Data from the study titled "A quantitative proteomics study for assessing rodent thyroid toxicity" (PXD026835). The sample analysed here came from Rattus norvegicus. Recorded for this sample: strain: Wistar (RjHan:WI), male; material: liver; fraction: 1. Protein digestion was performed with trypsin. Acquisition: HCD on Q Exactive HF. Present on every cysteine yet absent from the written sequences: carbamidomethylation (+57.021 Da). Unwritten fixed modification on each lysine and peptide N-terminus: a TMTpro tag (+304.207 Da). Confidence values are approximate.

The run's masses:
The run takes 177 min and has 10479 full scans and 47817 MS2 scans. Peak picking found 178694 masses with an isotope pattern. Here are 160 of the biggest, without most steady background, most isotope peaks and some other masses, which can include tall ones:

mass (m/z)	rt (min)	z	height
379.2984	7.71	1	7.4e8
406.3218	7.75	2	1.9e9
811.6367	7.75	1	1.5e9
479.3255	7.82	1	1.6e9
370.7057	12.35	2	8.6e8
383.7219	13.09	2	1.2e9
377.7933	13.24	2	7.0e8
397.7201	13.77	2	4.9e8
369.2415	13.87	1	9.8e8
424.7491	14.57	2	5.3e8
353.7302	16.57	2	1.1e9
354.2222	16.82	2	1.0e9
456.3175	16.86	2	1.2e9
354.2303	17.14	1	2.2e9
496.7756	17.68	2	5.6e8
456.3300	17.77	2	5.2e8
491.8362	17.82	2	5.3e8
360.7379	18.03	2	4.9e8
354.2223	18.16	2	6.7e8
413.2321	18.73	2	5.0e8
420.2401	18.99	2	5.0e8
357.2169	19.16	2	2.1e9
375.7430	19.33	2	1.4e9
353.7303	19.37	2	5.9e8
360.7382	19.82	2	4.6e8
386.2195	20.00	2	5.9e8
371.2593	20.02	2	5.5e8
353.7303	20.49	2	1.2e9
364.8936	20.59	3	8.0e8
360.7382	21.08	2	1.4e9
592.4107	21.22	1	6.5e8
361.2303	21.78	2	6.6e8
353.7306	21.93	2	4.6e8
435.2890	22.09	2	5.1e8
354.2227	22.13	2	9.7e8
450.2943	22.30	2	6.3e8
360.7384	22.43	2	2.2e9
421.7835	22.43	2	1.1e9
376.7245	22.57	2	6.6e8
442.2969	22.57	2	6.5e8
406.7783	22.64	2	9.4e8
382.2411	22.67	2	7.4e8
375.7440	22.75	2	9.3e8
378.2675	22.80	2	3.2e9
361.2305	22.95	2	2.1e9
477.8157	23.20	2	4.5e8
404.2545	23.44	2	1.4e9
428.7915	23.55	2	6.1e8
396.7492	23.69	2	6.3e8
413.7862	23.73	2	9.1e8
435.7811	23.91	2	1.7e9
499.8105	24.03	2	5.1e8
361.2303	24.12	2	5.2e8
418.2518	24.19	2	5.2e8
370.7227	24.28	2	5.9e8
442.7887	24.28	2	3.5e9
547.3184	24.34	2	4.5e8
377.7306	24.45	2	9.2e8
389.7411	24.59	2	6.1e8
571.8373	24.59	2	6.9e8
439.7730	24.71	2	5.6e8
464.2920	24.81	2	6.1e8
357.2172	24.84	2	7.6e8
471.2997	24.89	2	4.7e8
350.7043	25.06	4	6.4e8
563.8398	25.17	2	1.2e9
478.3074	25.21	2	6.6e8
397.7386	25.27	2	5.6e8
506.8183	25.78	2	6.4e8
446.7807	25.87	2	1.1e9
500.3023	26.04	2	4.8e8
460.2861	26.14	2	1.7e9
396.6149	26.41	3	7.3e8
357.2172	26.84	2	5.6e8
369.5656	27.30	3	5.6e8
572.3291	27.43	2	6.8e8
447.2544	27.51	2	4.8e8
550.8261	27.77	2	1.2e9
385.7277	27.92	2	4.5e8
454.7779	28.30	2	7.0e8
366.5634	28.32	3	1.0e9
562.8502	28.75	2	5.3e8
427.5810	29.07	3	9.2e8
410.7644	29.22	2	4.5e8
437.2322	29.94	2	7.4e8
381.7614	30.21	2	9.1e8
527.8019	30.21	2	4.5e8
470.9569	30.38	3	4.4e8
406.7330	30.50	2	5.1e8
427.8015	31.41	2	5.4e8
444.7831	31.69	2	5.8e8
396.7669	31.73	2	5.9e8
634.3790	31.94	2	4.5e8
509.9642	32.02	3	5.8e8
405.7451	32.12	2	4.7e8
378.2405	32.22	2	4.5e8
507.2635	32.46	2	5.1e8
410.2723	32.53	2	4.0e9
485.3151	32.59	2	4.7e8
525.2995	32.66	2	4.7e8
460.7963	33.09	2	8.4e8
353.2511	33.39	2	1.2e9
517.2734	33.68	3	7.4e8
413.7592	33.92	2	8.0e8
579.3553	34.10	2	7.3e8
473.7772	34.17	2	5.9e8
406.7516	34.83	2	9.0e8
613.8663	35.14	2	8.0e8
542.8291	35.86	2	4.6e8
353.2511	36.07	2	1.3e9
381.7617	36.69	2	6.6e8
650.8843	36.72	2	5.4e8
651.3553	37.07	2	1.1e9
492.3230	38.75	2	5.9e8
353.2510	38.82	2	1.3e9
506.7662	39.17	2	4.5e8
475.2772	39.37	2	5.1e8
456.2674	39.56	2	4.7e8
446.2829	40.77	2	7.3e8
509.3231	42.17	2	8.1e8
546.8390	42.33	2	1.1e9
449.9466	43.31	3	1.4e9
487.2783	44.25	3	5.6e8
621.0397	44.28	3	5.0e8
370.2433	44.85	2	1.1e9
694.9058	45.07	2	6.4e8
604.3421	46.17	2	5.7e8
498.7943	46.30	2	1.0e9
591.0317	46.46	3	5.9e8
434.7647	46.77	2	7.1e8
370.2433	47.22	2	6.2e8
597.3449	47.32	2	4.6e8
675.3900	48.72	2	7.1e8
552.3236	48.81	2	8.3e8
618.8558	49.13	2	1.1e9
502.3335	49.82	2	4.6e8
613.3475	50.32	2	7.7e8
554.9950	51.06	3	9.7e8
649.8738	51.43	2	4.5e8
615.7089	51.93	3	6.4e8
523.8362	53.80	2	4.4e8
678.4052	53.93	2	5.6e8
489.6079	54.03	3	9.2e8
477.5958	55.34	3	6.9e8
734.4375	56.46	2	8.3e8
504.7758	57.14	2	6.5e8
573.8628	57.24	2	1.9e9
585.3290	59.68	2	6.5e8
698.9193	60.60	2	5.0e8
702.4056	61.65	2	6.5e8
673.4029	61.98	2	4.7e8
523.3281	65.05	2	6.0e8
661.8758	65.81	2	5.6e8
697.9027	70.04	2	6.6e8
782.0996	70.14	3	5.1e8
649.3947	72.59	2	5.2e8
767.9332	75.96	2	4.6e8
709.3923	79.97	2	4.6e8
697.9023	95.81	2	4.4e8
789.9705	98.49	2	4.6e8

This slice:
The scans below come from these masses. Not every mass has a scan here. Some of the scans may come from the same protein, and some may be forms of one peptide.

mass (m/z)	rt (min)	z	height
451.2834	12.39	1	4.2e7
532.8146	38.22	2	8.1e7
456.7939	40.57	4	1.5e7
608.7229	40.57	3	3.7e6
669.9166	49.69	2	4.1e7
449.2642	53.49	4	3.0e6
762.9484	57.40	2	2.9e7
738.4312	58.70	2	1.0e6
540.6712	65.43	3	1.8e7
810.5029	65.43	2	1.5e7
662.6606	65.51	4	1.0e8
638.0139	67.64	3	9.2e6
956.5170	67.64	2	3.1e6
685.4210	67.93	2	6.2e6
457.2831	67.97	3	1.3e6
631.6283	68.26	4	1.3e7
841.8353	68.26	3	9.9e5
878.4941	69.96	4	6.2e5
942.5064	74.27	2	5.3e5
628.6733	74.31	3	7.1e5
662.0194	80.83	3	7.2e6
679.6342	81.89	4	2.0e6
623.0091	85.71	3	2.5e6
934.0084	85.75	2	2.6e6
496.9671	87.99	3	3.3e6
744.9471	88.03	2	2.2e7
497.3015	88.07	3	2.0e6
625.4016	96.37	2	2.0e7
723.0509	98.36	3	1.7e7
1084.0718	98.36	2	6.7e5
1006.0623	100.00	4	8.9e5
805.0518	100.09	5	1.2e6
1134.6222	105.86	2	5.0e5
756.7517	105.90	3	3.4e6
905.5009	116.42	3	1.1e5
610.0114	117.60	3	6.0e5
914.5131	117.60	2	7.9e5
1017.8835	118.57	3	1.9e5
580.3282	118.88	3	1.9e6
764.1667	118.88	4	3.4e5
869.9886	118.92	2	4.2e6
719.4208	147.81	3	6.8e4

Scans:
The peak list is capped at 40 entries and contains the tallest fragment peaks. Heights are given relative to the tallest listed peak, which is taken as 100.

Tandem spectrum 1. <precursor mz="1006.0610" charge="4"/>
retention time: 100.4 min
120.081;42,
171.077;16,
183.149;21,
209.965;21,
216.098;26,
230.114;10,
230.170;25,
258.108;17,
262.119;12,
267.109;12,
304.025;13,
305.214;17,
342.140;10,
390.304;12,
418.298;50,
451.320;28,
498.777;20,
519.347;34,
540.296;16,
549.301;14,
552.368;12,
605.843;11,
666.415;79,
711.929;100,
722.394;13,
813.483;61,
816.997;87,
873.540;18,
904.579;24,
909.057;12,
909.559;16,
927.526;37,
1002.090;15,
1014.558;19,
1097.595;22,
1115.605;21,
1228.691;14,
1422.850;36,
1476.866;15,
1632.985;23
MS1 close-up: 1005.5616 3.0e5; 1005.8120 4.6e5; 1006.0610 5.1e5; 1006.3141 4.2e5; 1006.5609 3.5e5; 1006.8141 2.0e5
Ion assignments: 451.32 = y1 +K, 552.37 = y2 +T, 904.58 = y6, 1422.85 = y11, 711.93 = y11(2+), 1632.99 = y13 +PI, 817.00 = y13(2+), 873.54 = y14(2+) +L, 909.06 = y15(2+) +A, 1002.09 = y17(2+) +GE, 418.30 = b1 +L, 519.35 = b2 +T, 666.42 = b3 +F, 813.48 = b4 +F, 927.53 = b5 +N, 1014.56 = b6 +S, 1115.61 = b7 +T, 1228.69 = b8 +L, 1097.60 = b7-H2O, 390.30 = a1, 216.10 = internal-NT, 230.11 = internal-TQ, 258.11 = internal-GEA, 262.12 = internal-FN, 120.08 = F immonium, 305.21 = intact tag, 909.56 = y15(2+) iso1
Best candidate: LTFFNSTLNTSGLSTQGEALPIPGAHRPGVVTK via the M+2 peak
Probability: 0.90
Alternative assignments: LTFFNSTLNTSGLSTQ[Deamidated]GEALPIPGAHRPGVVTK via the M+1 peak - 0.05
The extra dalton could be deamidation or an isotope peak.
From: Cytosolic 10-formyltetrahydrofolate dehydrogenase (Aldh1l1, P28037)

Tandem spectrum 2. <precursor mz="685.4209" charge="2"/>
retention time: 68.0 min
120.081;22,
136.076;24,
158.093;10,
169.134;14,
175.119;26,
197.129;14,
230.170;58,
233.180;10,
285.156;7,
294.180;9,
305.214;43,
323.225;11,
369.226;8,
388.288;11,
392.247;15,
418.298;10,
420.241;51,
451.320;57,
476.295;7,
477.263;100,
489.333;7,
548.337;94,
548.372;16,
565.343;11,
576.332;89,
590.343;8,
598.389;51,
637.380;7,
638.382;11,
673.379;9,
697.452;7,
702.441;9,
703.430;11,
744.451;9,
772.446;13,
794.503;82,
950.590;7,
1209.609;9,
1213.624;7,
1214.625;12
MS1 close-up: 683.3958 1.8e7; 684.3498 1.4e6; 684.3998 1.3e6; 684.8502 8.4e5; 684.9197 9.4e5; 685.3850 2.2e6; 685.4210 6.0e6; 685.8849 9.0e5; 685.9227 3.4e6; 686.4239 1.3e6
Ion assignments: 451.32 = y1 +K, 598.39 = y2 +F, 697.45 = y3 +V, 794.50 = y4 +P, 950.59 = y6 +GV, 420.24 = b1 +D, 477.26 = b2 +G, 576.33 = b3 +V, 673.38 = b4 +P, 772.45 = b5 +V, 392.25 = a1, 548.34 = a3, 744.45 = a5, 169.13 = internal-VP-CO, 197.13 = internal-VP, 120.08 = F immonium, 305.21 = intact tag
Best candidate: DGVPVFK
Probability: 0.99
From: Cytosolic 10-formyltetrahydrofolate dehydrogenase (Aldh1l1, P28037)

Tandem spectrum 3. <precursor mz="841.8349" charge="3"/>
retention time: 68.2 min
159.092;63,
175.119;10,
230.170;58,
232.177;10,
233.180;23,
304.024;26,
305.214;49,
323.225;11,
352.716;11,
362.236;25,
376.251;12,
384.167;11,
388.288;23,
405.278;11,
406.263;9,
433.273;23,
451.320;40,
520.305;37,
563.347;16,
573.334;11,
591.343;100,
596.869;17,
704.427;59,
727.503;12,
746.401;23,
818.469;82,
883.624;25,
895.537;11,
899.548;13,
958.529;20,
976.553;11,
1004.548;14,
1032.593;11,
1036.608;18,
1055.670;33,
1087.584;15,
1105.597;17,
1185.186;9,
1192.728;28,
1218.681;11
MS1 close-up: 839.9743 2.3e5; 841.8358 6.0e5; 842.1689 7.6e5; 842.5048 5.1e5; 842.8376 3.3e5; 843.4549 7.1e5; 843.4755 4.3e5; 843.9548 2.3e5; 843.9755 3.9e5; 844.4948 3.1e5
Ion assignments: 451.32 = y1 +K, 883.62 = y2 +K, 1055.67 = y4 +GD, 1192.73 = y5 +H, 596.87 = y5(2+), 362.24 = b1 +G, 433.27 = b2 +A, 520.31 = b3 +S, 591.34 = b4 +A, 704.43 = b5 +I, 818.47 = b6 +N, 1004.55 = b7 +W, 1105.60 = b8 +T, 1218.68 = b9 +L, 573.33 = b4-H2O, 1087.58 = b8-H2O, 405.28 = a2, 563.35 = a4, 976.55 = a7, 159.09 = W immonium, 305.21 = intact tag
Best candidate: GASAINWTLIHGDKK
Probability: 0.99
From: Cytosolic 10-formyltetrahydrofolate dehydrogenase (Aldh1l1, P28037)

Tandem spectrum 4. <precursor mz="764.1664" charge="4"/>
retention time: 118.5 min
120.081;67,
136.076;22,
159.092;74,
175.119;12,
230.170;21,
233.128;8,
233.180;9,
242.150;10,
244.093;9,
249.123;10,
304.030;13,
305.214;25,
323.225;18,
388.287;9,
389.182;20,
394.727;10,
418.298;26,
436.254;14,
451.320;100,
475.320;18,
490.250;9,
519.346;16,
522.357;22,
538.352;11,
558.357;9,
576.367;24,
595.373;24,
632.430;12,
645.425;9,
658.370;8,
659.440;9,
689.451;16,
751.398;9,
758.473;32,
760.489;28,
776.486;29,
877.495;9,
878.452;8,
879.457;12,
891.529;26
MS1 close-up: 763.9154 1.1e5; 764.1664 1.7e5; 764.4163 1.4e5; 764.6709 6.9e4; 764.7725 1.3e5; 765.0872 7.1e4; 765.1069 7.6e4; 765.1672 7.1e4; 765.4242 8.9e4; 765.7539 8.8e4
Ion assignments: 451.32 = y1 +K, 538.35 = y2 +S, 595.37 = y3 +G, 418.30 = b1 +L, 519.35 = b2 +T, 632.43 = b3 +L, 760.49 = b4 +Q, 891.53 = b5 +M, 878.45 = y14-NH3(2+), 242.15 = internal-LQ, 244.09 = internal-GGE, 389.18 = internal-PYQ, 120.08 = F immonium, 136.08 = Y immonium, 305.21 = intact tag
Best candidate: LTLQMPYQLFIGGEFVDAEGSK via the M+2 peak
Probability: 0.90
From: Cytosolic 10-formyltetrahydrofolate dehydrogenase (Aldh1l1, P28037)

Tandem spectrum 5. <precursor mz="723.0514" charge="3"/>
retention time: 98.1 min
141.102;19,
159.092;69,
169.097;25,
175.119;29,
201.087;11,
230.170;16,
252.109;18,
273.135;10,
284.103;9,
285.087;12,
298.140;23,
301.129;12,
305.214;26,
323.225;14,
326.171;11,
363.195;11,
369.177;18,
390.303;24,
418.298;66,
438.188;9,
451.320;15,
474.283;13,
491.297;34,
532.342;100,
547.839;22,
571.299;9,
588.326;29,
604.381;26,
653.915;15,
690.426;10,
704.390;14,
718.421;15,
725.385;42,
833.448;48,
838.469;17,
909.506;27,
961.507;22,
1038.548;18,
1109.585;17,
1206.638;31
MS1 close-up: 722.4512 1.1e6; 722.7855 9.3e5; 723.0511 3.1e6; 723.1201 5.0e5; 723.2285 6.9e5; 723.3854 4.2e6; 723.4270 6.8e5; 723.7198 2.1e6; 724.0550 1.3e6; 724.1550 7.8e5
Ion assignments: 175.12 = y1 +R, 474.28 = y3 +WI, 588.33 = y4 +N, 725.39 = y5 +H, 363.20 = y5(2+), 838.47 = y6 +I, 909.51 = y7 +A, 1038.55 = y8 +E, 1109.59 = y9 +A, 1206.64 = y10 +P, 418.30 = b1 +I, 532.34 = b2 +N, 718.42 = b3 +W, 833.45 = b4 +D, 961.51 = b5 +Q, 571.30 = y4-NH3, 390.30 = a1, 690.43 = a3, 141.10 = internal-PA-CO, 169.10 = internal-PA, 201.09 = internal-AE, 252.11 = internal-HN, 273.14 = internal-NW-CO, 298.14 = internal-PAE, 301.13 = internal-NW, 369.18 = internal-PAEA, 438.19 = internal-HNW, 159.09 = W immonium, 305.21 = intact tag
Best candidate: INWDQPAEAIHNWIR
Probability: 0.99
From: Cytosolic 10-formyltetrahydrofolate dehydrogenase (Aldh1l1, P28037)

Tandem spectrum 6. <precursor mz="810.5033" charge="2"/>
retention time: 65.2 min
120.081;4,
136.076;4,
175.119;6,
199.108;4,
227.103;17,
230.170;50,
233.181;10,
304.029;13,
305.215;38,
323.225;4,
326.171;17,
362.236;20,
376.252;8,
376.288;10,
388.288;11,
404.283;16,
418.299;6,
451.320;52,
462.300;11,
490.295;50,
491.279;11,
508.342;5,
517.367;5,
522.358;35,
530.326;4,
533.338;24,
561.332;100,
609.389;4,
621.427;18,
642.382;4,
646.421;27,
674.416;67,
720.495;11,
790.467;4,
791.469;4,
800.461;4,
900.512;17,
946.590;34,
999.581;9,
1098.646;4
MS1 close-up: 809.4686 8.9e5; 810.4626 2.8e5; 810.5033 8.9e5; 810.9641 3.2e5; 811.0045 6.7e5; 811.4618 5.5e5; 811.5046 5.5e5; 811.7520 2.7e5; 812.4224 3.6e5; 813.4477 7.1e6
Ion assignments: 451.32 = y1 +K, 522.36 = y2 +A, 621.43 = y3 +V, 720.50 = y4 +V, 946.59 = y6 +PE, 362.24 = b1 +G, 490.30 = b2 +Q, 561.33 = b3 +A, 674.42 = b4 +L, 900.51 = b6 +PE, 999.58 = b7 +V, 1098.65 = b8 +V, 462.30 = a2, 533.34 = a3, 646.42 = a4, 199.11 = internal-PE-CO, 227.10 = internal-PE, 326.17 = internal-PEV, 305.22 = intact tag
Best candidate: GQALPEVVAK
Probability: 0.99
From: Cytosolic 10-formyltetrahydrofolate dehydrogenase (Aldh1l1, P28037)

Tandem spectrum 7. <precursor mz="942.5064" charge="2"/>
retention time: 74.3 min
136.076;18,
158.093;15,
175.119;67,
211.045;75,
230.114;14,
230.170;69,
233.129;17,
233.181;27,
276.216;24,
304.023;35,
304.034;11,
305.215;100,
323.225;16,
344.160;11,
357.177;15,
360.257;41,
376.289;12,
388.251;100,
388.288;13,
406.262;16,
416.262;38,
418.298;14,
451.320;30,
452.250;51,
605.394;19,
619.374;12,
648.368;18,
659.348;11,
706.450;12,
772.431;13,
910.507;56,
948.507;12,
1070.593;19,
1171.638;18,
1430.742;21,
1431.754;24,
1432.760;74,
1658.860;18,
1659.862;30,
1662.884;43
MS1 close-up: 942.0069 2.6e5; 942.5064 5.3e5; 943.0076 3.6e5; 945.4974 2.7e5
Ion assignments: 175.12 = y1 +R, 416.26 = y3 +IQ, 659.35 = y5 +NE, 772.43 = y6 +I, 1070.59 = y9 +QAV, 1171.64 = y10 +T, 1431.75 = y12 +PY, 452.25 = b1 +M[Oxidation], 158.09 = y1-NH3, 648.37 = b3-CH4SO, 948.51 = b6-CH4SO, 357.18 = internal-INE, 136.08 = Y immonium, 305.22 = intact tag, 1432.76 = y12 iso1
Best candidate: M[Oxidation]PYTQAVINEIQR via the M+1 peak
Probability: 0.99
From: Cytochrome P450 2A2 (Cyp2a2, P15149) (or a close relative)

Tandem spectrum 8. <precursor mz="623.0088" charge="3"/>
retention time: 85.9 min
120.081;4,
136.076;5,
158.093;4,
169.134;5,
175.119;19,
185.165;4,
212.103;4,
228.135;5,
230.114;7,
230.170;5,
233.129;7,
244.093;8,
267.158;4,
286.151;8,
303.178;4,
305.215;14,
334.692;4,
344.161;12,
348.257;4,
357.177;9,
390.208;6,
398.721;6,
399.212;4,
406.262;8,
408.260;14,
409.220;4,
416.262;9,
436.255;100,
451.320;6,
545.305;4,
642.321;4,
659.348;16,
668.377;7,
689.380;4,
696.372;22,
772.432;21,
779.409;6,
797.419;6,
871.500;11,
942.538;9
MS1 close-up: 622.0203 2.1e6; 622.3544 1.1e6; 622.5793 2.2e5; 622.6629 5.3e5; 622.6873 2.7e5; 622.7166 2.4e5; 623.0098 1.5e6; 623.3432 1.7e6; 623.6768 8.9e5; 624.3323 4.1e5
Ion assignments: 175.12 = y1 +R, 303.18 = y2 +Q, 416.26 = y3 +I, 545.31 = y4 +E, 659.35 = y5 +N, 772.43 = y6 +I, 871.50 = y7 +V, 942.54 = y8 +A, 436.26 = b1 +M, 696.37 = b3 +PY, 797.42 = b4 +T, 158.09 = y1-NH3, 286.15 = y2-NH3, 642.32 = y5-NH3, 779.41 = b4-H2O, 408.26 = a1, 668.38 = a3, 212.10 = internal-TQ-H2O, 228.14 = internal-IN, 230.11 = internal-TQ, 244.09 = internal-NE, 357.18 = internal-INE, 136.08 = Y immonium, 305.22 = intact tag
Best candidate: MPYTQAVINEIQR
Probability: 0.99
From: Cytochrome P450 2A2 (Cyp2a2, P15149) (or a close relative)

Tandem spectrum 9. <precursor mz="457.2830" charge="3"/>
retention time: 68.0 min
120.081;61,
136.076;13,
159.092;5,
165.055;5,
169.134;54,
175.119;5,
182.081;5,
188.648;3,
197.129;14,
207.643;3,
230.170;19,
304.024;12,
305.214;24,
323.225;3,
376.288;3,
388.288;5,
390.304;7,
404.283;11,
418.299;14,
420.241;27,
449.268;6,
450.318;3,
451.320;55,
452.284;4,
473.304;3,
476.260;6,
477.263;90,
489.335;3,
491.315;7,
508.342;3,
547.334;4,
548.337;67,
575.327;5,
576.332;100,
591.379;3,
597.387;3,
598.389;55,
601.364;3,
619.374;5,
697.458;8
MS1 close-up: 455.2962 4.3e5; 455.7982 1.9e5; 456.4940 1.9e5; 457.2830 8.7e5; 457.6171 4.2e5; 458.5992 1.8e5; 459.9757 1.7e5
Same neutral mass as scan 2, in a different charge state and at about the same time. Recurring here: that scan's b1, b2, b3, y1, y2 and y3.
Ion assignments: 451.32 = y1 +K, 598.39 = y2 +F, 697.46 = y3 +V, 420.24 = b1 +D, 477.26 = b2 +G, 576.33 = b3 +V, 449.27 = a2, 548.34 = a3, 169.13 = internal-VP-CO, 197.13 = internal-VP, 120.08 = F immonium, 305.21 = intact tag
Best candidate: DGVPVFK
Probability: 0.99
From: Cytosolic 10-formyltetrahydrofolate dehydrogenase (Aldh1l1, P28037)

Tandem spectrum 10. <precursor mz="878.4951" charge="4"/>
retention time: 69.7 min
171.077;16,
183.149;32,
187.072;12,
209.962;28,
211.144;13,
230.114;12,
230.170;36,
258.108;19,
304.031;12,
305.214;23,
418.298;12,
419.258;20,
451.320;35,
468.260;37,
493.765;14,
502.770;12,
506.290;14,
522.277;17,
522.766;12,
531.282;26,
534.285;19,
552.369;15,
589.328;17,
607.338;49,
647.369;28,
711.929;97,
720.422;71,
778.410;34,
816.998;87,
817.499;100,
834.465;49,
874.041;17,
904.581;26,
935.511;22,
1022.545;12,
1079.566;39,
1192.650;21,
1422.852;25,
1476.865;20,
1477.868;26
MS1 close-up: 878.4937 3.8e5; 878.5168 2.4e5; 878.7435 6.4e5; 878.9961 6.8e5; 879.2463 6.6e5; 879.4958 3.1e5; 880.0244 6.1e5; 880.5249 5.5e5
Ion assignments: 451.32 = y1 +K, 552.37 = y2 +T, 904.58 = y6, 1422.85 = y11, 711.93 = y11(2+), 817.00 = y13(2+) +PI, 419.26 = b1 +N, 506.29 = b2 +S, 607.34 = b3 +T, 720.42 = b4 +L, 834.47 = b5 +N, 935.51 = b6 +T, 1022.55 = b7 +S, 1079.57 = b8 +G, 1192.65 = b9 +L, 589.33 = b3-H2O, 183.15 = internal-LP-CO, 187.07 = internal-GE, 211.14 = internal-LP, 230.11 = internal-TQ, 258.11 = internal-GEA, 305.21 = intact tag, 817.50 = y13(2+) iso1
Best candidate: NSTLNTSGLSTQGEALPIPGAHRPGVVTK
Probability: 0.99
From: Cytosolic 10-formyltetrahydrofolate dehydrogenase (Aldh1l1, P28037)

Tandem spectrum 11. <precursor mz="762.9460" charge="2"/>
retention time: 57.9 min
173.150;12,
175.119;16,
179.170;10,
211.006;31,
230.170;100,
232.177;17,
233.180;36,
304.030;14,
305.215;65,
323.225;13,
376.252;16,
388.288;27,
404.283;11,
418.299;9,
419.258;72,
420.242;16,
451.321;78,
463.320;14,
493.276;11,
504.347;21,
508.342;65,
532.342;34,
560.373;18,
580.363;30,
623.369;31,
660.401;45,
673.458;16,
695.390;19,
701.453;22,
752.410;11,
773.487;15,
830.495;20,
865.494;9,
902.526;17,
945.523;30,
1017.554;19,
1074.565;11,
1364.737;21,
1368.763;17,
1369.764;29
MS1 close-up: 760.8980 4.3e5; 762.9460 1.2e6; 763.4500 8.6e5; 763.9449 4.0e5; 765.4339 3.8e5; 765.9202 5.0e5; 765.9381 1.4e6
Ion assignments: 451.32 = y1 +K, 508.34 = y2 +G, 623.37 = y3 +D, 752.41 = y4 +E, 865.49 = y5 +L, 419.26 = b1 +N, 532.34 = b2 +I, 660.40 = b3 +Q, 773.49 = b4 +L, 902.53 = b5 +E, 1017.55 = b6 +D, 504.35 = a2, 305.22 = intact tag
Best candidate: NIQLEDGK
Probability: 0.99
From: Cytosolic 10-formyltetrahydrofolate dehydrogenase (Aldh1l1, P28037)

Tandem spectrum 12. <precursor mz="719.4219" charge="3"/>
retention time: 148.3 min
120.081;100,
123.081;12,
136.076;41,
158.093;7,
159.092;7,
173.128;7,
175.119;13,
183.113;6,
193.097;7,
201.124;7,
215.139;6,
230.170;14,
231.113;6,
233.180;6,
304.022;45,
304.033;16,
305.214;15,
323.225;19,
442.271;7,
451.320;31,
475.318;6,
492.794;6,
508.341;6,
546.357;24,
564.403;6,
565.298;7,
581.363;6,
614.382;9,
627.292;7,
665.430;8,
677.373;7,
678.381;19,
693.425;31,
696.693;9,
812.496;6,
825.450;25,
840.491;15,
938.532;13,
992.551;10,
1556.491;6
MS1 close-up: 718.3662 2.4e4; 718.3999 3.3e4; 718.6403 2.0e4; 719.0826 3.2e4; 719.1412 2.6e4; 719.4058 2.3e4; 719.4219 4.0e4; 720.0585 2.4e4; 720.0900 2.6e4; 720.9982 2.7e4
Ion assignments: 175.12 = y1 +R, 677.37 = y5, 992.55 = y8 +TTI, 565.30 = b2 +ME, 678.38 = b3 +L, 825.45 = b4 +F, 938.53 = b5 +L, 158.09 = y1-NH3, 120.08 = F immonium, 305.21 = intact tag
Best candidate: MELFLLLTTILQNFR
Probability: 0.90
From: Cytochrome P450 2A2 (Cyp2a2, P15149) (or a close relative)

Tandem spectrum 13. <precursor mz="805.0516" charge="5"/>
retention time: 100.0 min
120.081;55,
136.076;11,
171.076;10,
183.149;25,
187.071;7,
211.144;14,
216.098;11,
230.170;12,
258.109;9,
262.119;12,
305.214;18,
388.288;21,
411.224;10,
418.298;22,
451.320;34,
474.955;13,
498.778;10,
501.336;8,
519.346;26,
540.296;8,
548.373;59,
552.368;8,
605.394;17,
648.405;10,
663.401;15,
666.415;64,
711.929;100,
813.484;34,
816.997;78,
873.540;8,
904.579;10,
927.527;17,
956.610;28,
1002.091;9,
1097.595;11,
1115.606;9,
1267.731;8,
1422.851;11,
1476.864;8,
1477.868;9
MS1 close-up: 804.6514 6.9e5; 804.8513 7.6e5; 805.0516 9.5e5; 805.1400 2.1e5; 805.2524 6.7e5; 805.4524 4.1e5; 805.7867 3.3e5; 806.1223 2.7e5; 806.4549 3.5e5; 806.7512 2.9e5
Ion assignments: 451.32 = y1 +K, 552.37 = y2 +T, 904.58 = y6, 663.40 = y10(2+), 1422.85 = y11 +P, 711.93 = y11(2+), 474.96 = y11(3+), 817.00 = y13(2+) +PI, 873.54 = y14(2+) +L, 1002.09 = y17(2+) +GEA, 418.30 = b1 +L, 519.35 = b2 +T, 666.42 = b3 +F, 813.48 = b4 +F, 927.53 = b5 +N, 1115.61 = b7 +ST, 501.34 = b2-H2O, 648.41 = b3-H2O, 1097.60 = b7-H2O, 183.15 = internal-LP-CO, 187.07 = internal-GE, 211.14 = internal-LP, 216.10 = internal-NT, 258.11 = internal-GEA, 262.12 = internal-FN, 411.22 = internal-EALP, 120.08 = F immonium, 305.21 = intact tag
Best candidate: LTFFNSTLNTSGLSTQGEALPIPGAHRPGVVTK via the M+2 peak
Probability: 0.90
From: Cytosolic 10-formyltetrahydrofolate dehydrogenase (Aldh1l1, P28037)

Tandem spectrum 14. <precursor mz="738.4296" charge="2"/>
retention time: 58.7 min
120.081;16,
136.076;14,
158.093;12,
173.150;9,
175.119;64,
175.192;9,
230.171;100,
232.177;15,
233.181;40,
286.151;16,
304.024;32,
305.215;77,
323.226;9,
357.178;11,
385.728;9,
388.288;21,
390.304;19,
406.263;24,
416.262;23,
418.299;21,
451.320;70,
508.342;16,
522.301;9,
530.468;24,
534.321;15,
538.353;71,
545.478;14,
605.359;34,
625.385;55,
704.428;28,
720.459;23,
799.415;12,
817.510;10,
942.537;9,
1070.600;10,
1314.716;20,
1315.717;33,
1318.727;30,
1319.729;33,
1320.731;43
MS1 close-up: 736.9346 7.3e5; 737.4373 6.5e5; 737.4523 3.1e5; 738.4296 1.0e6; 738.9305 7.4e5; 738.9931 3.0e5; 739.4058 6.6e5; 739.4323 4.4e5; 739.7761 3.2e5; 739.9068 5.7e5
Against scan 8, the neutral mass is about 391.16 Da lighter. The peaks in common include scan 8's y1, y3 and y8. Shifted by that mass: that scan's b4 to 406.26 (b1 here).
Ion assignments: 175.12 = y1 +R, 416.26 = y3 +IQ, 942.54 = y8, 1070.60 = y9 +Q, 406.26 = b1 +T, 534.32 = b2 +Q, 605.36 = b3 +A, 704.43 = b4 +V, 817.51 = b5 +I, 158.09 = y1-NH3, 286.15 = y2-NH3, 357.18 = internal-INE, 305.22 = intact tag
Best candidate: TQAVINEIQR
Probability: 0.99
From: Cytochrome P450 2A2 (Cyp2a2, P15149) (or a close relative)

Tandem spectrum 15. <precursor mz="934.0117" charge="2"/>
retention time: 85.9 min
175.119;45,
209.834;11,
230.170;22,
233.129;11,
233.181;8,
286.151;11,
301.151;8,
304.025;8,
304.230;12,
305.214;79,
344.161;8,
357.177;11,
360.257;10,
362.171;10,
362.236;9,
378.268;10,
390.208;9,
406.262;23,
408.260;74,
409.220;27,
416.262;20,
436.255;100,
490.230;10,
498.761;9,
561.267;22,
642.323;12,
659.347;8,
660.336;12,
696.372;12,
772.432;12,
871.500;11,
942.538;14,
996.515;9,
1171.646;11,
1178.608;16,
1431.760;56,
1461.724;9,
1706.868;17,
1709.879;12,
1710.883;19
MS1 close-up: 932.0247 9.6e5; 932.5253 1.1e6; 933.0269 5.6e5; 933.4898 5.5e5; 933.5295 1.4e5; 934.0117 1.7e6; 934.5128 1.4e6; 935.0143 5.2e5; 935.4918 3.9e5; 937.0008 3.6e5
The same neutral mass as scan 8, in a different charge state and at about the same time. Shared peaks include that scan's b1, b3, y1, y3, y5, y6, y7 and y8.
Ion assignments: 175.12 = y1 +R, 416.26 = y3 +IQ, 659.35 = y5 +NE, 772.43 = y6 +I, 871.50 = y7 +V, 942.54 = y8 +A, 1171.65 = y10 +TQ, 1431.76 = y12 +PY, 436.26 = b1 +M, 696.37 = b3 +PY, 996.52 = b6 +TQA, 286.15 = y2-NH3, 642.32 = y5-NH3, 408.26 = a1, 301.15 = internal-TQA, 344.16 = internal-PYT-H2O, 357.18 = internal-INE, 362.17 = internal-PYT, 490.23 = internal-PYTQ, 561.27 = internal-PYTQA, 660.34 = internal-PYTQAV, 305.21 = intact tag
Best candidate: MPYTQAVINEIQR
Probability: 0.99
From: Cytochrome P450 2A2 (Cyp2a2, P15149) (or a close relative)

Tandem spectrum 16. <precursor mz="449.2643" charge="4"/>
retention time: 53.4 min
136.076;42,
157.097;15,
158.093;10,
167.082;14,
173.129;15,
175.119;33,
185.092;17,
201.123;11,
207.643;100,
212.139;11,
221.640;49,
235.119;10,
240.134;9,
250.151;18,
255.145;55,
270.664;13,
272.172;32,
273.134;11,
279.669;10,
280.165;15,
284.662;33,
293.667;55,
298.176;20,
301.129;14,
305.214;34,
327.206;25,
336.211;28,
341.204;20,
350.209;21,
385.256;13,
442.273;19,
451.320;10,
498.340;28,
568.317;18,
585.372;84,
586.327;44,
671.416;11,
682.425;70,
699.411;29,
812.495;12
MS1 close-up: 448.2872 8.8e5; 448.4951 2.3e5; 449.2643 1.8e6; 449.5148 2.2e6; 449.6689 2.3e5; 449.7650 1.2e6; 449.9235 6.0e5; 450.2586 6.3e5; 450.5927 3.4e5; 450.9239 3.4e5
Ion assignments: 175.12 = y1 +R, 272.17 = y2 +P, 385.26 = y3 +L, 498.34 = y4 +L, 585.37 = y5 +S, 682.43 = y6 +P, 442.27 = b1 +H, 221.64 = b1(2+), 250.15 = b2(2+) +G, 586.33 = b3 +S, 293.67 = b3(2+), 699.41 = b4 +I, 350.21 = b4(2+), 812.50 = b5 +I, 158.09 = y1-NH3, 255.15 = y2-NH3, 568.32 = b3-H2O, 284.66 = b3-H2O(2+), 341.20 = b4-H2O(2+), 671.42 = a4, 157.10 = internal-PS-CO, 167.08 = internal-PS-H2O, 173.13 = internal-SI-CO, 185.09 = internal-PS, 201.12 = internal-SI, 235.12 = internal-HP, 273.13 = internal-YH-CO, 280.17 = internal-PSL-H2O, 298.18 = internal-PSL, 301.13 = internal-YH, 136.08 = Y immonium, 305.21 = intact tag
Best candidate: HGSIIYHPSLLPR
Probability: 0.99
From: Cytosolic 10-formyltetrahydrofolate dehydrogenase (Aldh1l1, P28037)

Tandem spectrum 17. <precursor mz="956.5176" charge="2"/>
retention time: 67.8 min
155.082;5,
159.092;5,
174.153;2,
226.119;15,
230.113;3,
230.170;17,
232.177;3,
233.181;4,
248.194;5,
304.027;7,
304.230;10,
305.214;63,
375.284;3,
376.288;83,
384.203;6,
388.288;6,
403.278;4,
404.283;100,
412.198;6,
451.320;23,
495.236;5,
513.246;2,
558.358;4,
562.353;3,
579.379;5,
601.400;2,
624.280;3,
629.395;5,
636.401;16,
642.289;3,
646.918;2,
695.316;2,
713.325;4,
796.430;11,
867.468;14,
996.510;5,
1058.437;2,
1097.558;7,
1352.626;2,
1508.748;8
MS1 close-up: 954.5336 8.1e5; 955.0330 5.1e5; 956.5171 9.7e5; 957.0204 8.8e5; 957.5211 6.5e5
Ion assignments: 451.32 = y1 +K, 579.38 = y2 +Q, 636.40 = y3 +G, 796.43 = y4 +C, 867.47 = y5 +A, 996.51 = y6 +E, 1097.56 = y7 +T, 1508.75 = y11, 404.28 = b1 +V, 558.36 = b3 +PG, 629.40 = b4 +A, 562.35 = y2-NH3, 376.29 = a1, 601.40 = a4, 155.08 = internal-PG, 226.12 = internal-PGA, 412.20 = internal-PGAW, 513.25 = internal-PGAWT, 642.29 = internal-PGAWTE, 159.09 = W immonium, 305.21 = intact tag
Best candidate: VPGAWTEACGQK
Probability: 0.99
From: Cytosolic 10-formyltetrahydrofolate dehydrogenase (Aldh1l1, P28037)

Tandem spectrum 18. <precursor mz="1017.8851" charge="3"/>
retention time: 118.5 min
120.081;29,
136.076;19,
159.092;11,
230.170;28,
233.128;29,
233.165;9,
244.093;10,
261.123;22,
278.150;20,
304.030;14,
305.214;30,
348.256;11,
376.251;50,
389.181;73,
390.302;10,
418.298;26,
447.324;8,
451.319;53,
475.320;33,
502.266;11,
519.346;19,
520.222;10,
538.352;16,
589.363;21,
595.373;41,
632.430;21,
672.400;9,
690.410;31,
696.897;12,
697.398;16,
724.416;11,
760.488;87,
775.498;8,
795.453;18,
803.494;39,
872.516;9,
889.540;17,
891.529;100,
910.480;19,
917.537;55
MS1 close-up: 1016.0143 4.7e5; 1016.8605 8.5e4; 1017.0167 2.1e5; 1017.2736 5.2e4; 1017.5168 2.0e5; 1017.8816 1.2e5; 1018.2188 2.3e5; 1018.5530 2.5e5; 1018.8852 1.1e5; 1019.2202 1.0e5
Ion assignments: 451.32 = y1 +K, 538.35 = y2 +S, 595.37 = y3 +G, 724.42 = y4 +E, 795.45 = y5 +A, 910.48 = y6 +D, 418.30 = b1 +L, 519.35 = b2 +T, 632.43 = b3 +L, 760.49 = b4 +Q, 891.53 = b5 +M, 390.30 = a1, 233.13 = internal-PY-CO, 244.09 = internal-GGE, 261.12 = internal-PY, 389.18 = internal-PYQ, 502.27 = internal-PYQL, 520.22 = internal-QMPY, 120.08 = F immonium, 136.08 = Y immonium, 305.21 = intact tag
Best candidate: LTLQMPYQLFIGGEFVDAEGSK
Probability: 0.99
From: Cytosolic 10-formyltetrahydrofolate dehydrogenase (Aldh1l1, P28037)

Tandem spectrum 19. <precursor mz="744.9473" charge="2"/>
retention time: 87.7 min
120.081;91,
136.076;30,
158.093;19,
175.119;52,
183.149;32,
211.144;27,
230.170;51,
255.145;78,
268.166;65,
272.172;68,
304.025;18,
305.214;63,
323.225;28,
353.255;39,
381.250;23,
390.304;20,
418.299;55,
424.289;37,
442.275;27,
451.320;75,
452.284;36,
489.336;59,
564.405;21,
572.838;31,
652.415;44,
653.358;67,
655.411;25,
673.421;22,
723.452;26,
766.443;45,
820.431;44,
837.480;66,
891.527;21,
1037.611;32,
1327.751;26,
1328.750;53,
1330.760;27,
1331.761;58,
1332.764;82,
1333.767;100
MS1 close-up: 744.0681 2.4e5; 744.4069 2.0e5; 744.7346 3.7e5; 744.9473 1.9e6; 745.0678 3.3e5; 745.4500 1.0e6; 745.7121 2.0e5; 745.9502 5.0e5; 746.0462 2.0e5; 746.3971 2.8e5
Ion assignments: 175.12 = y1 +R, 272.17 = y2 +P, 442.28 = y4 +GI, 652.42 = y6 +PL, 723.45 = y7 +A, 1037.61 = y10 +SNL, 452.28 = b1 +F, 653.36 = b3 +SN, 766.44 = b4 +L, 837.48 = b5 +A, 158.09 = y1-NH3, 255.15 = y2-NH3, 424.29 = a1, 268.17 = internal-PLG, 381.25 = internal-PLGI, 120.08 = F immonium, 305.21 = intact tag
Best candidate: FSNLAPLGIPR
Probability: 0.99
From: Cytochrome P450 2A2 (Cyp2a2, P15149) (or a close relative)

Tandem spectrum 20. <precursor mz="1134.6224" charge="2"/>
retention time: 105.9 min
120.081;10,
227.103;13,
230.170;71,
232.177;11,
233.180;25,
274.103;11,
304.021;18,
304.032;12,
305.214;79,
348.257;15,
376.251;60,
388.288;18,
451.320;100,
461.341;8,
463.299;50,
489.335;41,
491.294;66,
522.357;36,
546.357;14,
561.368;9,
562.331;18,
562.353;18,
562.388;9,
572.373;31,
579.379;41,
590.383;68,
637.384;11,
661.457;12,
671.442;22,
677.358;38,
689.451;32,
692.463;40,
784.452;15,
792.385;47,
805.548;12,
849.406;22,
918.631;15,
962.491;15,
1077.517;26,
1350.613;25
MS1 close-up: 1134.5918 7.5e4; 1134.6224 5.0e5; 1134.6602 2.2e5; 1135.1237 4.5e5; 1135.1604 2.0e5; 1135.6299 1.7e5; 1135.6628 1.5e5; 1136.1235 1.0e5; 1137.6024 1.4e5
Ion assignments: 451.32 = y1 +K, 579.38 = y2 +Q, 692.46 = y3 +L, 805.55 = y4 +L, 918.63 = y5 +L, 491.29 = b1 +W, 562.33 = b2 +A, 677.36 = b3 +D, 792.39 = b4 +D, 849.41 = b5 +G, 962.49 = b6 +L, 1077.52 = b7 +D, 1350.61 = b10 +TGD, 561.37 = y2-H2O, 562.35 = y2-NH3, 463.30 = a1, 274.10 = internal-DTG, 305.21 = intact tag
Best candidate: WADDGLDTGDLLLQK
Probability: 0.99
From: Cytosolic 10-formyltetrahydrofolate dehydrogenase (Aldh1l1, P28037)

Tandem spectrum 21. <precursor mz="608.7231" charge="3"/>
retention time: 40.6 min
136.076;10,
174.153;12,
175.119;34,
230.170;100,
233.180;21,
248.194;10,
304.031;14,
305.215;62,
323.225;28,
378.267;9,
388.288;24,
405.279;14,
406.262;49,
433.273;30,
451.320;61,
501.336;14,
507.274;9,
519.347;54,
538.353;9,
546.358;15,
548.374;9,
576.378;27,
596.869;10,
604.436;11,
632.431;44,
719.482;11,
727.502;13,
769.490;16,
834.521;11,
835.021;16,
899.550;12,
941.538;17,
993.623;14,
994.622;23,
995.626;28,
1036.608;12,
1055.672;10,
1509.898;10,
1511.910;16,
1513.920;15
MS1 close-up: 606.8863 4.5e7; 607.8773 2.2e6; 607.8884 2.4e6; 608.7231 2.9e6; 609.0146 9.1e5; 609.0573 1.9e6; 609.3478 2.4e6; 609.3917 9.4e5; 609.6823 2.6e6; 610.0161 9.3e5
Relative to scan 3, this peptide measures about 699.34 Da lighter. Shared peaks include scan 3's y1, y4 and y5(2+). Shifted by that mass: that scan's b8 to 406.26 (b1 here), b9 to 519.35 (b2 here).
Ion assignments: 451.32 = y1 +K, 1055.67 = y4 +GDK, 596.87 = y5(2+) +H, 406.26 = b1 +T, 519.35 = b2 +L, 632.43 = b3 +I, 769.49 = b4 +H, 941.54 = b6 +GD, 501.34 = b2-H2O, 378.27 = a1, 604.44 = a3, 305.22 = intact tag
Best candidate: TLIHGDKK
Probability: 0.99
From: Cytosolic 10-formyltetrahydrofolate dehydrogenase (Aldh1l1, P28037)

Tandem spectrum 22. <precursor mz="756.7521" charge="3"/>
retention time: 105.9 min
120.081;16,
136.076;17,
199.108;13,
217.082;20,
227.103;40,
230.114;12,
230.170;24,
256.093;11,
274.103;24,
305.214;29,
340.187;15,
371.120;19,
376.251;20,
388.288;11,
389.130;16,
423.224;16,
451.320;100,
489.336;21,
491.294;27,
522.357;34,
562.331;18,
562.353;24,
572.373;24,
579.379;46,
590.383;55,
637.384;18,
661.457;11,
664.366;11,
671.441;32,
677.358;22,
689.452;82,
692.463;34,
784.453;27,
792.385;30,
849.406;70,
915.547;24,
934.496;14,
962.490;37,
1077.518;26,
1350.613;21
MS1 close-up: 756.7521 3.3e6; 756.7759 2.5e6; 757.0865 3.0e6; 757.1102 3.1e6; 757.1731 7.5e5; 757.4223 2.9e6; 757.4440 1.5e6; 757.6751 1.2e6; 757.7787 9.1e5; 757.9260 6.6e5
Same neutral mass as scan 20, in a different charge state and at about the same time. Recurring here: that scan's b4, b5, b6, b7, b10, y1, y2 and y3.
Ion assignments: 451.32 = y1 +K, 579.38 = y2 +Q, 692.46 = y3 +L, 491.29 = b1 +W, 562.33 = b2 +A, 677.36 = b3 +D, 792.39 = b4 +D, 849.41 = b5 +G, 962.49 = b6 +L, 1077.52 = b7 +D, 1350.61 = b10 +TGD, 562.35 = y2-NH3, 934.50 = a6, 217.08 = internal-DT, 256.09 = internal-DTG-H2O, 274.10 = internal-DTG, 389.13 = internal-DTGD, 305.21 = intact tag
Best candidate: WADDGLDTGDLLLQK
Probability: 0.99
From: Cytosolic 10-formyltetrahydrofolate dehydrogenase (Aldh1l1, P28037)

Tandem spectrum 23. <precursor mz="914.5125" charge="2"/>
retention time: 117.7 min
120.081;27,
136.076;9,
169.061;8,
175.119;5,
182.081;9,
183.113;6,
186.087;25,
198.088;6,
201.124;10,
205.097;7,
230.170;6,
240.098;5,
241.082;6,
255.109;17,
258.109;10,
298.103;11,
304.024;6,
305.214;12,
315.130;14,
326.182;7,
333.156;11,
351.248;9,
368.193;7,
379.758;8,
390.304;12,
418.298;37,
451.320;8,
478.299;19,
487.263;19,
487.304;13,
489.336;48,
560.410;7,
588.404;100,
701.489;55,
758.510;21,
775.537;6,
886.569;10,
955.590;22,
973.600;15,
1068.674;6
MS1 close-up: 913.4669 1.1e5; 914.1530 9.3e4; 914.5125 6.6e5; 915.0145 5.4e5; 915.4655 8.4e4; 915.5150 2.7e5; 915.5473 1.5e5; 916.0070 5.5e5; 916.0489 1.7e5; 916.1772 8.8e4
Ion assignments: 182.08 = y1 +Y, 418.30 = b1 +I, 489.34 = b2 +A, 588.40 = b3 +V, 701.49 = b4 +I, 758.51 = b5 +G, 886.57 = b6 +Q, 973.60 = b7 +S, 955.59 = b7-H2O, 1068.67 = b8-H2O, 390.30 = a1, 560.41 = a3, 183.11 = internal-SL-H2O, 186.09 = internal-GQ, 201.12 = internal-SL, 205.10 = internal-FG, 240.10 = internal-QE-H2O, 258.11 = internal-QE, 315.13 = internal-GQE, 333.16 = internal-FGQ, 120.08 = F immonium, 136.08 = Y immonium, 305.21 = intact tag
Best candidate: IAVIGQSLFGQEVY
Probability: 0.99
From: Cytosolic 10-formyltetrahydrofolate dehydrogenase (Aldh1l1, P28037)

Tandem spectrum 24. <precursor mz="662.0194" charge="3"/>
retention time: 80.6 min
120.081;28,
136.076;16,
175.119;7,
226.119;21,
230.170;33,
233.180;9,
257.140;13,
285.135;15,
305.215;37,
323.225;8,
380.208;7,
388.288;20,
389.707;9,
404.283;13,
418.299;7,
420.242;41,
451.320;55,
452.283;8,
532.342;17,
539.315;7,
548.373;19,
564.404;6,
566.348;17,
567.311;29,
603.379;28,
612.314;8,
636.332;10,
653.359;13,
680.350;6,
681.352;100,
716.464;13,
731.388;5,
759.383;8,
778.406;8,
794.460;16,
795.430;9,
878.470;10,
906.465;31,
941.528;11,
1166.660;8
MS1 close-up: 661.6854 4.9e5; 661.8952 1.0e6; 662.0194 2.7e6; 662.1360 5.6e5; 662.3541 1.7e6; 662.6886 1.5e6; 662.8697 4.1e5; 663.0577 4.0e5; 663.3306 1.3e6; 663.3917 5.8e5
Ion assignments: 451.32 = y1 +K, 566.35 = y2 +D, 794.46 = y4 +LD, 941.53 = y5 +F, 420.24 = b1 +D, 567.31 = b2 +F, 681.35 = b3 +N, 778.41 = b4 +P, 906.47 = b5 +Q, 539.32 = a2, 653.36 = a3, 878.47 = a5, 226.12 = internal-PQ, 257.14 = internal-HF-CO, 285.14 = internal-HF, 120.08 = F immonium, 305.22 = intact tag
Best candidate: DFNPQHFLDDK
Probability: 0.99
From: Cytochrome P450 2A2 (Cyp2a2, P15149)

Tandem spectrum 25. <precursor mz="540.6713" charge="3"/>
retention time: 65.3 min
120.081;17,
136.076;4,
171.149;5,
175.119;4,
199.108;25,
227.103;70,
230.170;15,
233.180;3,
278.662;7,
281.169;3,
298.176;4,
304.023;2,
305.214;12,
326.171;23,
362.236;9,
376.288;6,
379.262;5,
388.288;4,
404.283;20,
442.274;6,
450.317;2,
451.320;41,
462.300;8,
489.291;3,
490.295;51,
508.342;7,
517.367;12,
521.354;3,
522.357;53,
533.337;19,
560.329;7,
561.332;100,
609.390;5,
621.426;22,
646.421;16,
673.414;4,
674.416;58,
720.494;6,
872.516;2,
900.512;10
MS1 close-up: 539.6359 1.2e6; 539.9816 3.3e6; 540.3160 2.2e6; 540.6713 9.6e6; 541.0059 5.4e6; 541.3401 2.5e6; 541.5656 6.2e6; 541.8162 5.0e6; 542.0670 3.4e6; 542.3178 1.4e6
Same neutral mass as scan 6, in a different charge state and at about the same time. Recurring here: that scan's b2, b3, b4, b6, y1, y2, y3 and y4.
Ion assignments: 451.32 = y1 +K, 522.36 = y2 +A, 621.43 = y3 +V, 720.49 = y4 +V, 362.24 = b1 +G, 490.30 = b2 +Q, 561.33 = b3 +A, 674.42 = b4 +L, 900.51 = b6 +PE, 462.30 = a2, 533.34 = a3, 646.42 = a4, 872.52 = a6, 199.11 = internal-PE-CO, 227.10 = internal-PE, 326.17 = internal-PEV, 305.21 = intact tag
Best candidate: GQALPEVVAK
Probability: 0.99
From: Cytosolic 10-formyltetrahydrofolate dehydrogenase (Aldh1l1, P28037)

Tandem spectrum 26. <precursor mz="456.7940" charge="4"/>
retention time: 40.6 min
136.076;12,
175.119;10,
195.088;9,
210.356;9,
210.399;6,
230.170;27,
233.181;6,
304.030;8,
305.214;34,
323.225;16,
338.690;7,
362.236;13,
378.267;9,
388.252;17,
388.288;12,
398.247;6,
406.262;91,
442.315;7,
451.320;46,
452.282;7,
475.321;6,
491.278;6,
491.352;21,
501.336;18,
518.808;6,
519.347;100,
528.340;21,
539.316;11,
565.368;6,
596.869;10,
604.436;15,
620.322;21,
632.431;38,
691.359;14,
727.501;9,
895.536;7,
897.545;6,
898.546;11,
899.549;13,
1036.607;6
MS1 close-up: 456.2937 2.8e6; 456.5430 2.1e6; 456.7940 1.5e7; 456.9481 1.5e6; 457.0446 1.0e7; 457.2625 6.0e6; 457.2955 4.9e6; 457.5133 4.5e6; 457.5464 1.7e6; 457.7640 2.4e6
Same neutral mass as scan 21, at another charge and at about the same time. Shared peaks include that scan's b1, b2, b3, y1 and y5(2+).
Ion assignments: 451.32 = y1 +K, 442.32 = y2(2+) +K, 528.34 = y4(2+) +GD, 596.87 = y5(2+) +H, 398.25 = y5(3+), 406.26 = b1 +T, 519.35 = b2 +L, 632.43 = b3 +I, 501.34 = b2-H2O, 378.27 = a1, 491.35 = a2, 604.44 = a3, 195.09 = internal-HG, 305.21 = intact tag
Best candidate: TLIHGDKK
Probability: 0.99
From: Cytosolic 10-formyltetrahydrofolate dehydrogenase (Aldh1l1, P28037)

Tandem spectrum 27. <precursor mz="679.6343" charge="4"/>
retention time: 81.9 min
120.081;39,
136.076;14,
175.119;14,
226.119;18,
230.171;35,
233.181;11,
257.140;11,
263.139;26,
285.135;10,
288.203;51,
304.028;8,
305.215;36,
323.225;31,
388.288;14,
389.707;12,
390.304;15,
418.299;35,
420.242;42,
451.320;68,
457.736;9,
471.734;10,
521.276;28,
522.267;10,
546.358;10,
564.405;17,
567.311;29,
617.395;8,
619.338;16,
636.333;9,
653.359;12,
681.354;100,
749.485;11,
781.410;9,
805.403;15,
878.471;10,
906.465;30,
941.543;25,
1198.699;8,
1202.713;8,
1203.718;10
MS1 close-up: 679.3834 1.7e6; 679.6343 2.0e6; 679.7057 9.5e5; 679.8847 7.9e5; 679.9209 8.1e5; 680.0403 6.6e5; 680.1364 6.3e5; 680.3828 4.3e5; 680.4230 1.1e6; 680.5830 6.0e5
Ion assignments: 451.32 = y1 +K, 564.41 = y2 +L, 749.49 = y4 +GQ, 420.24 = b1 +D, 567.31 = b2 +F, 681.35 = b3 +N, 906.47 = b5 +PQ, 522.27 = b6(2+) +H, 653.36 = a3, 878.47 = a5, 226.12 = internal-PQ, 257.14 = internal-HF-CO, 285.14 = internal-HF, 120.08 = F immonium, 305.22 = intact tag
Best candidate: DFNPQHFLDDKGQLK via the M+1 peak
Probability: 0.99
From: Cytochrome P450 2A2 (Cyp2a2, P15149)

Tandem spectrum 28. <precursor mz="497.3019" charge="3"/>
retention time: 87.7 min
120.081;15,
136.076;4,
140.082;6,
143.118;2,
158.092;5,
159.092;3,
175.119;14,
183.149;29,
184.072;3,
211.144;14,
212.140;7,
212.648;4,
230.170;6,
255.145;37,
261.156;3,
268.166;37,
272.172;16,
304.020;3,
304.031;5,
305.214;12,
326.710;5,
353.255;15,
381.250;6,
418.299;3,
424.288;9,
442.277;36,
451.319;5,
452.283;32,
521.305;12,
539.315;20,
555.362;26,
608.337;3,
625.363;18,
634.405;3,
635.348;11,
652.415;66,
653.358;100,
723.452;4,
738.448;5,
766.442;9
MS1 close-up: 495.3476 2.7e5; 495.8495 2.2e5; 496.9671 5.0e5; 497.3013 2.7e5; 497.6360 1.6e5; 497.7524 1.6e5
Ion assignments: 175.12 = y1 +R, 272.17 = y2 +P, 442.28 = y4 +GI, 555.36 = y5 +L, 652.42 = y6 +P, 326.71 = y6(2+), 723.45 = y7 +A, 452.28 = b1 +F, 539.32 = b2 +S, 653.36 = b3 +N, 766.44 = b4 +L, 158.09 = y1-NH3, 255.15 = y2-NH3, 521.31 = b2-H2O, 635.35 = b3-H2O, 424.29 = a1, 625.36 = a3, 738.45 = a4, 183.15 = internal-PL-CO, 211.14 = internal-PL, 268.17 = internal-PLG, 381.25 = internal-PLGI, 120.08 = F immonium, 305.21 = intact tag
Best candidate: FSNLAPLGIPR via the M+1 peak
Probability: 0.99
From: Cytochrome P450 2A2 (Cyp2a2, P15149) (or a close relative)

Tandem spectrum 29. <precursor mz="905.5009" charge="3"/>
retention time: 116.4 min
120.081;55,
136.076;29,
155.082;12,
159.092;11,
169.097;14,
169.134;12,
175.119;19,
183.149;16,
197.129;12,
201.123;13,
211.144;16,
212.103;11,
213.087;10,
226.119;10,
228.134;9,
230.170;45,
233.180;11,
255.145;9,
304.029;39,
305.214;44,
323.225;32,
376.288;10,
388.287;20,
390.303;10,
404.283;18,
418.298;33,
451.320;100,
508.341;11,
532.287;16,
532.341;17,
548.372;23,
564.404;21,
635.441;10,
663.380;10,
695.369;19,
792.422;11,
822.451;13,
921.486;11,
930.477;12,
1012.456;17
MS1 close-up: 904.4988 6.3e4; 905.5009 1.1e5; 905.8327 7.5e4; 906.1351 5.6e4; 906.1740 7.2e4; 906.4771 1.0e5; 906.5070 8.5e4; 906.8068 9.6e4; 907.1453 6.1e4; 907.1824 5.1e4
Ion assignments: no ion series assigned
Best candidate: no confident match

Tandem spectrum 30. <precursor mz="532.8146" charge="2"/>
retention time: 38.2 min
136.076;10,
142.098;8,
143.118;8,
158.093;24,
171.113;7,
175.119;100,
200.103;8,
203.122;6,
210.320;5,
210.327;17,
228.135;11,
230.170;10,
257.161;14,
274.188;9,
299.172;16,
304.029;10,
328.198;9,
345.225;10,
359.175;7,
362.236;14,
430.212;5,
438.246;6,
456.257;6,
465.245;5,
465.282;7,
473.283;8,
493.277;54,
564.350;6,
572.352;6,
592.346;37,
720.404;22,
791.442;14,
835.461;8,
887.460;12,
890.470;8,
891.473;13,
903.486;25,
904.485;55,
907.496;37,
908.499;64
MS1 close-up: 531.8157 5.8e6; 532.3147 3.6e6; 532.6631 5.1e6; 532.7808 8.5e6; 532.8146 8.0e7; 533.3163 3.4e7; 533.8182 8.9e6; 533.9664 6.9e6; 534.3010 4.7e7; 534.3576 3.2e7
Ion assignments: 175.12 = y1 +R, 274.19 = y2 +V, 345.23 = y3 +A, 473.28 = y4 +Q, 572.35 = y5 +V, 362.24 = b1 +G, 493.28 = b2 +M, 592.35 = b3 +V, 720.40 = b4 +Q, 791.44 = b5 +A, 158.09 = y1-NH3, 257.16 = y2-NH3, 328.20 = y3-NH3, 456.26 = y4-NH3, 465.28 = a2, 564.35 = a3, 143.12 = internal-AV-CO, 171.11 = internal-AV, 200.10 = internal-QA, 228.14 = internal-VQ, 299.17 = internal-VQA, 359.18 = internal-MVQ, 430.21 = internal-MVQA
Best candidate: GMVQAVR
Probability: 0.99
From: Cytosolic 10-formyltetrahydrofolate dehydrogenase (Aldh1l1, P28037)

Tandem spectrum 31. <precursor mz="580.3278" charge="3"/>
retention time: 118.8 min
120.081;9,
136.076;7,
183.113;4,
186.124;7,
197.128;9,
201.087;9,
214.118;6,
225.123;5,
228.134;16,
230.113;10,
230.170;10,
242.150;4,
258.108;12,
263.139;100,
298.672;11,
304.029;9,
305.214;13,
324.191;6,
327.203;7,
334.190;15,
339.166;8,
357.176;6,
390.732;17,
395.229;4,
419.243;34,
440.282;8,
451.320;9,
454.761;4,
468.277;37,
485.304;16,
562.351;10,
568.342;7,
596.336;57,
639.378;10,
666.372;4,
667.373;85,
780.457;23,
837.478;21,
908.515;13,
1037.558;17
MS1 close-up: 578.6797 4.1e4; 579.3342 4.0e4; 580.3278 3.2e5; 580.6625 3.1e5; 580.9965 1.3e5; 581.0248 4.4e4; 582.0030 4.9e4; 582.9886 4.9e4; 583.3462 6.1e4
Ion assignments: 263.14 = y2 +PF, 468.28 = b1 +Y, 596.34 = b2 +Q, 667.37 = b3 +A, 780.46 = b4 +L, 837.48 = b5 +G, 908.52 = b6 +A, 1037.56 = b7 +E, 440.28 = a1, 568.34 = a2, 639.38 = a3, 186.12 = internal-NV-CO, 201.09 = internal-AE, 214.12 = internal-NV, 228.13 = internal-LN, 242.15 = internal-ALG, 258.11 = internal-GAE, 327.20 = internal-LNV, 339.17 = internal-ELN-H2O, 357.18 = internal-ELN, 120.08 = F immonium, 136.08 = Y immonium, 305.21 = intact tag
Best candidate: YQALGAELNVLPF
Probability: 0.99
From: Cytosolic 10-formyltetrahydrofolate dehydrogenase (Aldh1l1, P28037)

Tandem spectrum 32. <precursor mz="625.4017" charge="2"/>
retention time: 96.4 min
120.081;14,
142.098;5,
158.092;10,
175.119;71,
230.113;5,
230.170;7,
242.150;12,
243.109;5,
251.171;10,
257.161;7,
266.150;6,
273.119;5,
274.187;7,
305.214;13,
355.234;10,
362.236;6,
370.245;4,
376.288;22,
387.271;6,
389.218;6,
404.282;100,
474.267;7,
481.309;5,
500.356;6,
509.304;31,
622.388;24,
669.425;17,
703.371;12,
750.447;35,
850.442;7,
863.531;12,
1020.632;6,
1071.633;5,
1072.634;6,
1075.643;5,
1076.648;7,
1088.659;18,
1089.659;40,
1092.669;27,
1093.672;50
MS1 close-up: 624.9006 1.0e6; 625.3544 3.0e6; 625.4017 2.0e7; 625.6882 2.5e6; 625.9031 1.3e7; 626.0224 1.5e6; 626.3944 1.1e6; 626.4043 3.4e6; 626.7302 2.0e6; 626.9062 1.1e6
Ion assignments: 175.12 = y1 +R, 274.19 = y2 +V, 387.27 = y3 +L, 500.36 = y4 +L, 362.24 = b1 +G, 509.30 = b2 +F, 622.39 = b3 +I, 750.45 = b4 +Q, 863.53 = b5 +L, 158.09 = y1-NH3, 257.16 = y2-NH3, 370.25 = y3-NH3, 481.31 = a2, 355.23 = internal-IQL, 389.22 = internal-FIQ, 120.08 = F immonium, 305.21 = intact tag
Best candidate: GFIQLLVR
Probability: 0.99
From: Cytosolic 10-formyltetrahydrofolate dehydrogenase (Aldh1l1, P28037)
Looks chimeric with: VPPAINQFTQALDR (3+, m/z 625.35): 474.27 = y4, 669.43 = b4, 703.37 = y6, 850.44 = y7

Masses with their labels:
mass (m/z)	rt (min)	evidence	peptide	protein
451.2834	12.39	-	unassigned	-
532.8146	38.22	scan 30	GMVQAVR	Aldh1l1
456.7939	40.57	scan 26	TLIHGDKK	Aldh1l1
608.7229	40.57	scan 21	TLIHGDKK	Aldh1l1
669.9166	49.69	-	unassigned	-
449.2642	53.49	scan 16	HGSIIYHPSLLPR	Aldh1l1
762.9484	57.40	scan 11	NIQLEDGK	Aldh1l1
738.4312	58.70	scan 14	TQAVINEIQR	Cyp2a2 (or a close relative)
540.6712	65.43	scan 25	GQALPEVVAK	Aldh1l1
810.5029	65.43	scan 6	GQALPEVVAK	Aldh1l1
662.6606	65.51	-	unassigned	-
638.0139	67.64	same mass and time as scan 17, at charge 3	VPGAWTEACGQK	Aldh1l1
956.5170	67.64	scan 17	VPGAWTEACGQK	Aldh1l1
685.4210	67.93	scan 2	DGVPVFK	Aldh1l1
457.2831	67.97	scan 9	DGVPVFK	Aldh1l1
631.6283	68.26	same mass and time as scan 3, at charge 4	GASAINWTLIHGDKK	Aldh1l1
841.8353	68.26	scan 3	GASAINWTLIHGDKK	Aldh1l1
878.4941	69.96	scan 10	NSTLNTSGLSTQGEALPIPGAHRPGVVTK	Aldh1l1
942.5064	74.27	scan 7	M[Oxidation]PYTQAVINEIQR via the M+1 peak	Cyp2a2 (or a close relative)
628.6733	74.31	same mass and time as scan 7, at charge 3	M[Oxidation]PYTQAVINEIQR via the M+1 peak	Cyp2a2 (or a close relative)
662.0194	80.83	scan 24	DFNPQHFLDDK	Cyp2a2
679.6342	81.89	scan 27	DFNPQHFLDDKGQLK via the M+1 peak	Cyp2a2
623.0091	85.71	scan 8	MPYTQAVINEIQR	Cyp2a2 (or a close relative)
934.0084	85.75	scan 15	MPYTQAVINEIQR	Cyp2a2 (or a close relative)
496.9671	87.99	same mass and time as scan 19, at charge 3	FSNLAPLGIPR	Cyp2a2 (or a close relative)
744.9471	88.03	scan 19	FSNLAPLGIPR	Cyp2a2 (or a close relative)
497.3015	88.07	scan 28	FSNLAPLGIPR via the M+1 peak	Cyp2a2 (or a close relative)
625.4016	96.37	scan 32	GFIQLLVR	Aldh1l1
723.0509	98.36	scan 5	INWDQPAEAIHNWIR	Aldh1l1
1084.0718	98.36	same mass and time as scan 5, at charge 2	INWDQPAEAIHNWIR	Aldh1l1
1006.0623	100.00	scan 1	LTFFNSTLNTSGLSTQGEALPIPGAHRPGVVTK via the M+2 peak	Aldh1l1
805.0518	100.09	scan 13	LTFFNSTLNTSGLSTQGEALPIPGAHRPGVVTK via the M+2 peak	Aldh1l1
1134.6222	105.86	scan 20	WADDGLDTGDLLLQK	Aldh1l1
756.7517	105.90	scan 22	WADDGLDTGDLLLQK	Aldh1l1
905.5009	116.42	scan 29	unassigned	-
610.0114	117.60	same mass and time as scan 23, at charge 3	IAVIGQSLFGQEVY	Aldh1l1
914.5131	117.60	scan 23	IAVIGQSLFGQEVY	Aldh1l1
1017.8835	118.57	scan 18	LTLQMPYQLFIGGEFVDAEGSK	Aldh1l1
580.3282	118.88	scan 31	YQALGAELNVLPF	Aldh1l1
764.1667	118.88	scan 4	LTLQMPYQLFIGGEFVDAEGSK via the M+2 peak	Aldh1l1
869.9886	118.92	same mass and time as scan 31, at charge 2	YQALGAELNVLPF	Aldh1l1
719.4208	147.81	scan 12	MELFLLLTTILQNFR	Cyp2a2 (or a close relative)

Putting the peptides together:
- Scans 1, 2, 3, 4, 5, 6, 9, 10, 11, 13, 16, 17, 18, 20, 21, 22, 23, 25, 26, 30, 31 and 32: 16 peptides of Cytosolic 10-formyltetrahydrofolate dehydrogenase (Aldh1l1, P28037). These scans cover residues 3-16, 49-55, 63-85, 100-112, 115-129, 136-150, 175-181, 211-225, 230-274, 291-298, 386-393 and 416-437 of its 902 residues.
- Scans 7, 8, 12, 14, 15, 19, 24, 27 and 28: 6 peptides of Cytochrome P450 2A2 (Cyp2a2, P15149). These scans cover residues 347-370, 408-422 and 445-459 of its 492 residues. 4 of the peptides could also come from a close relative.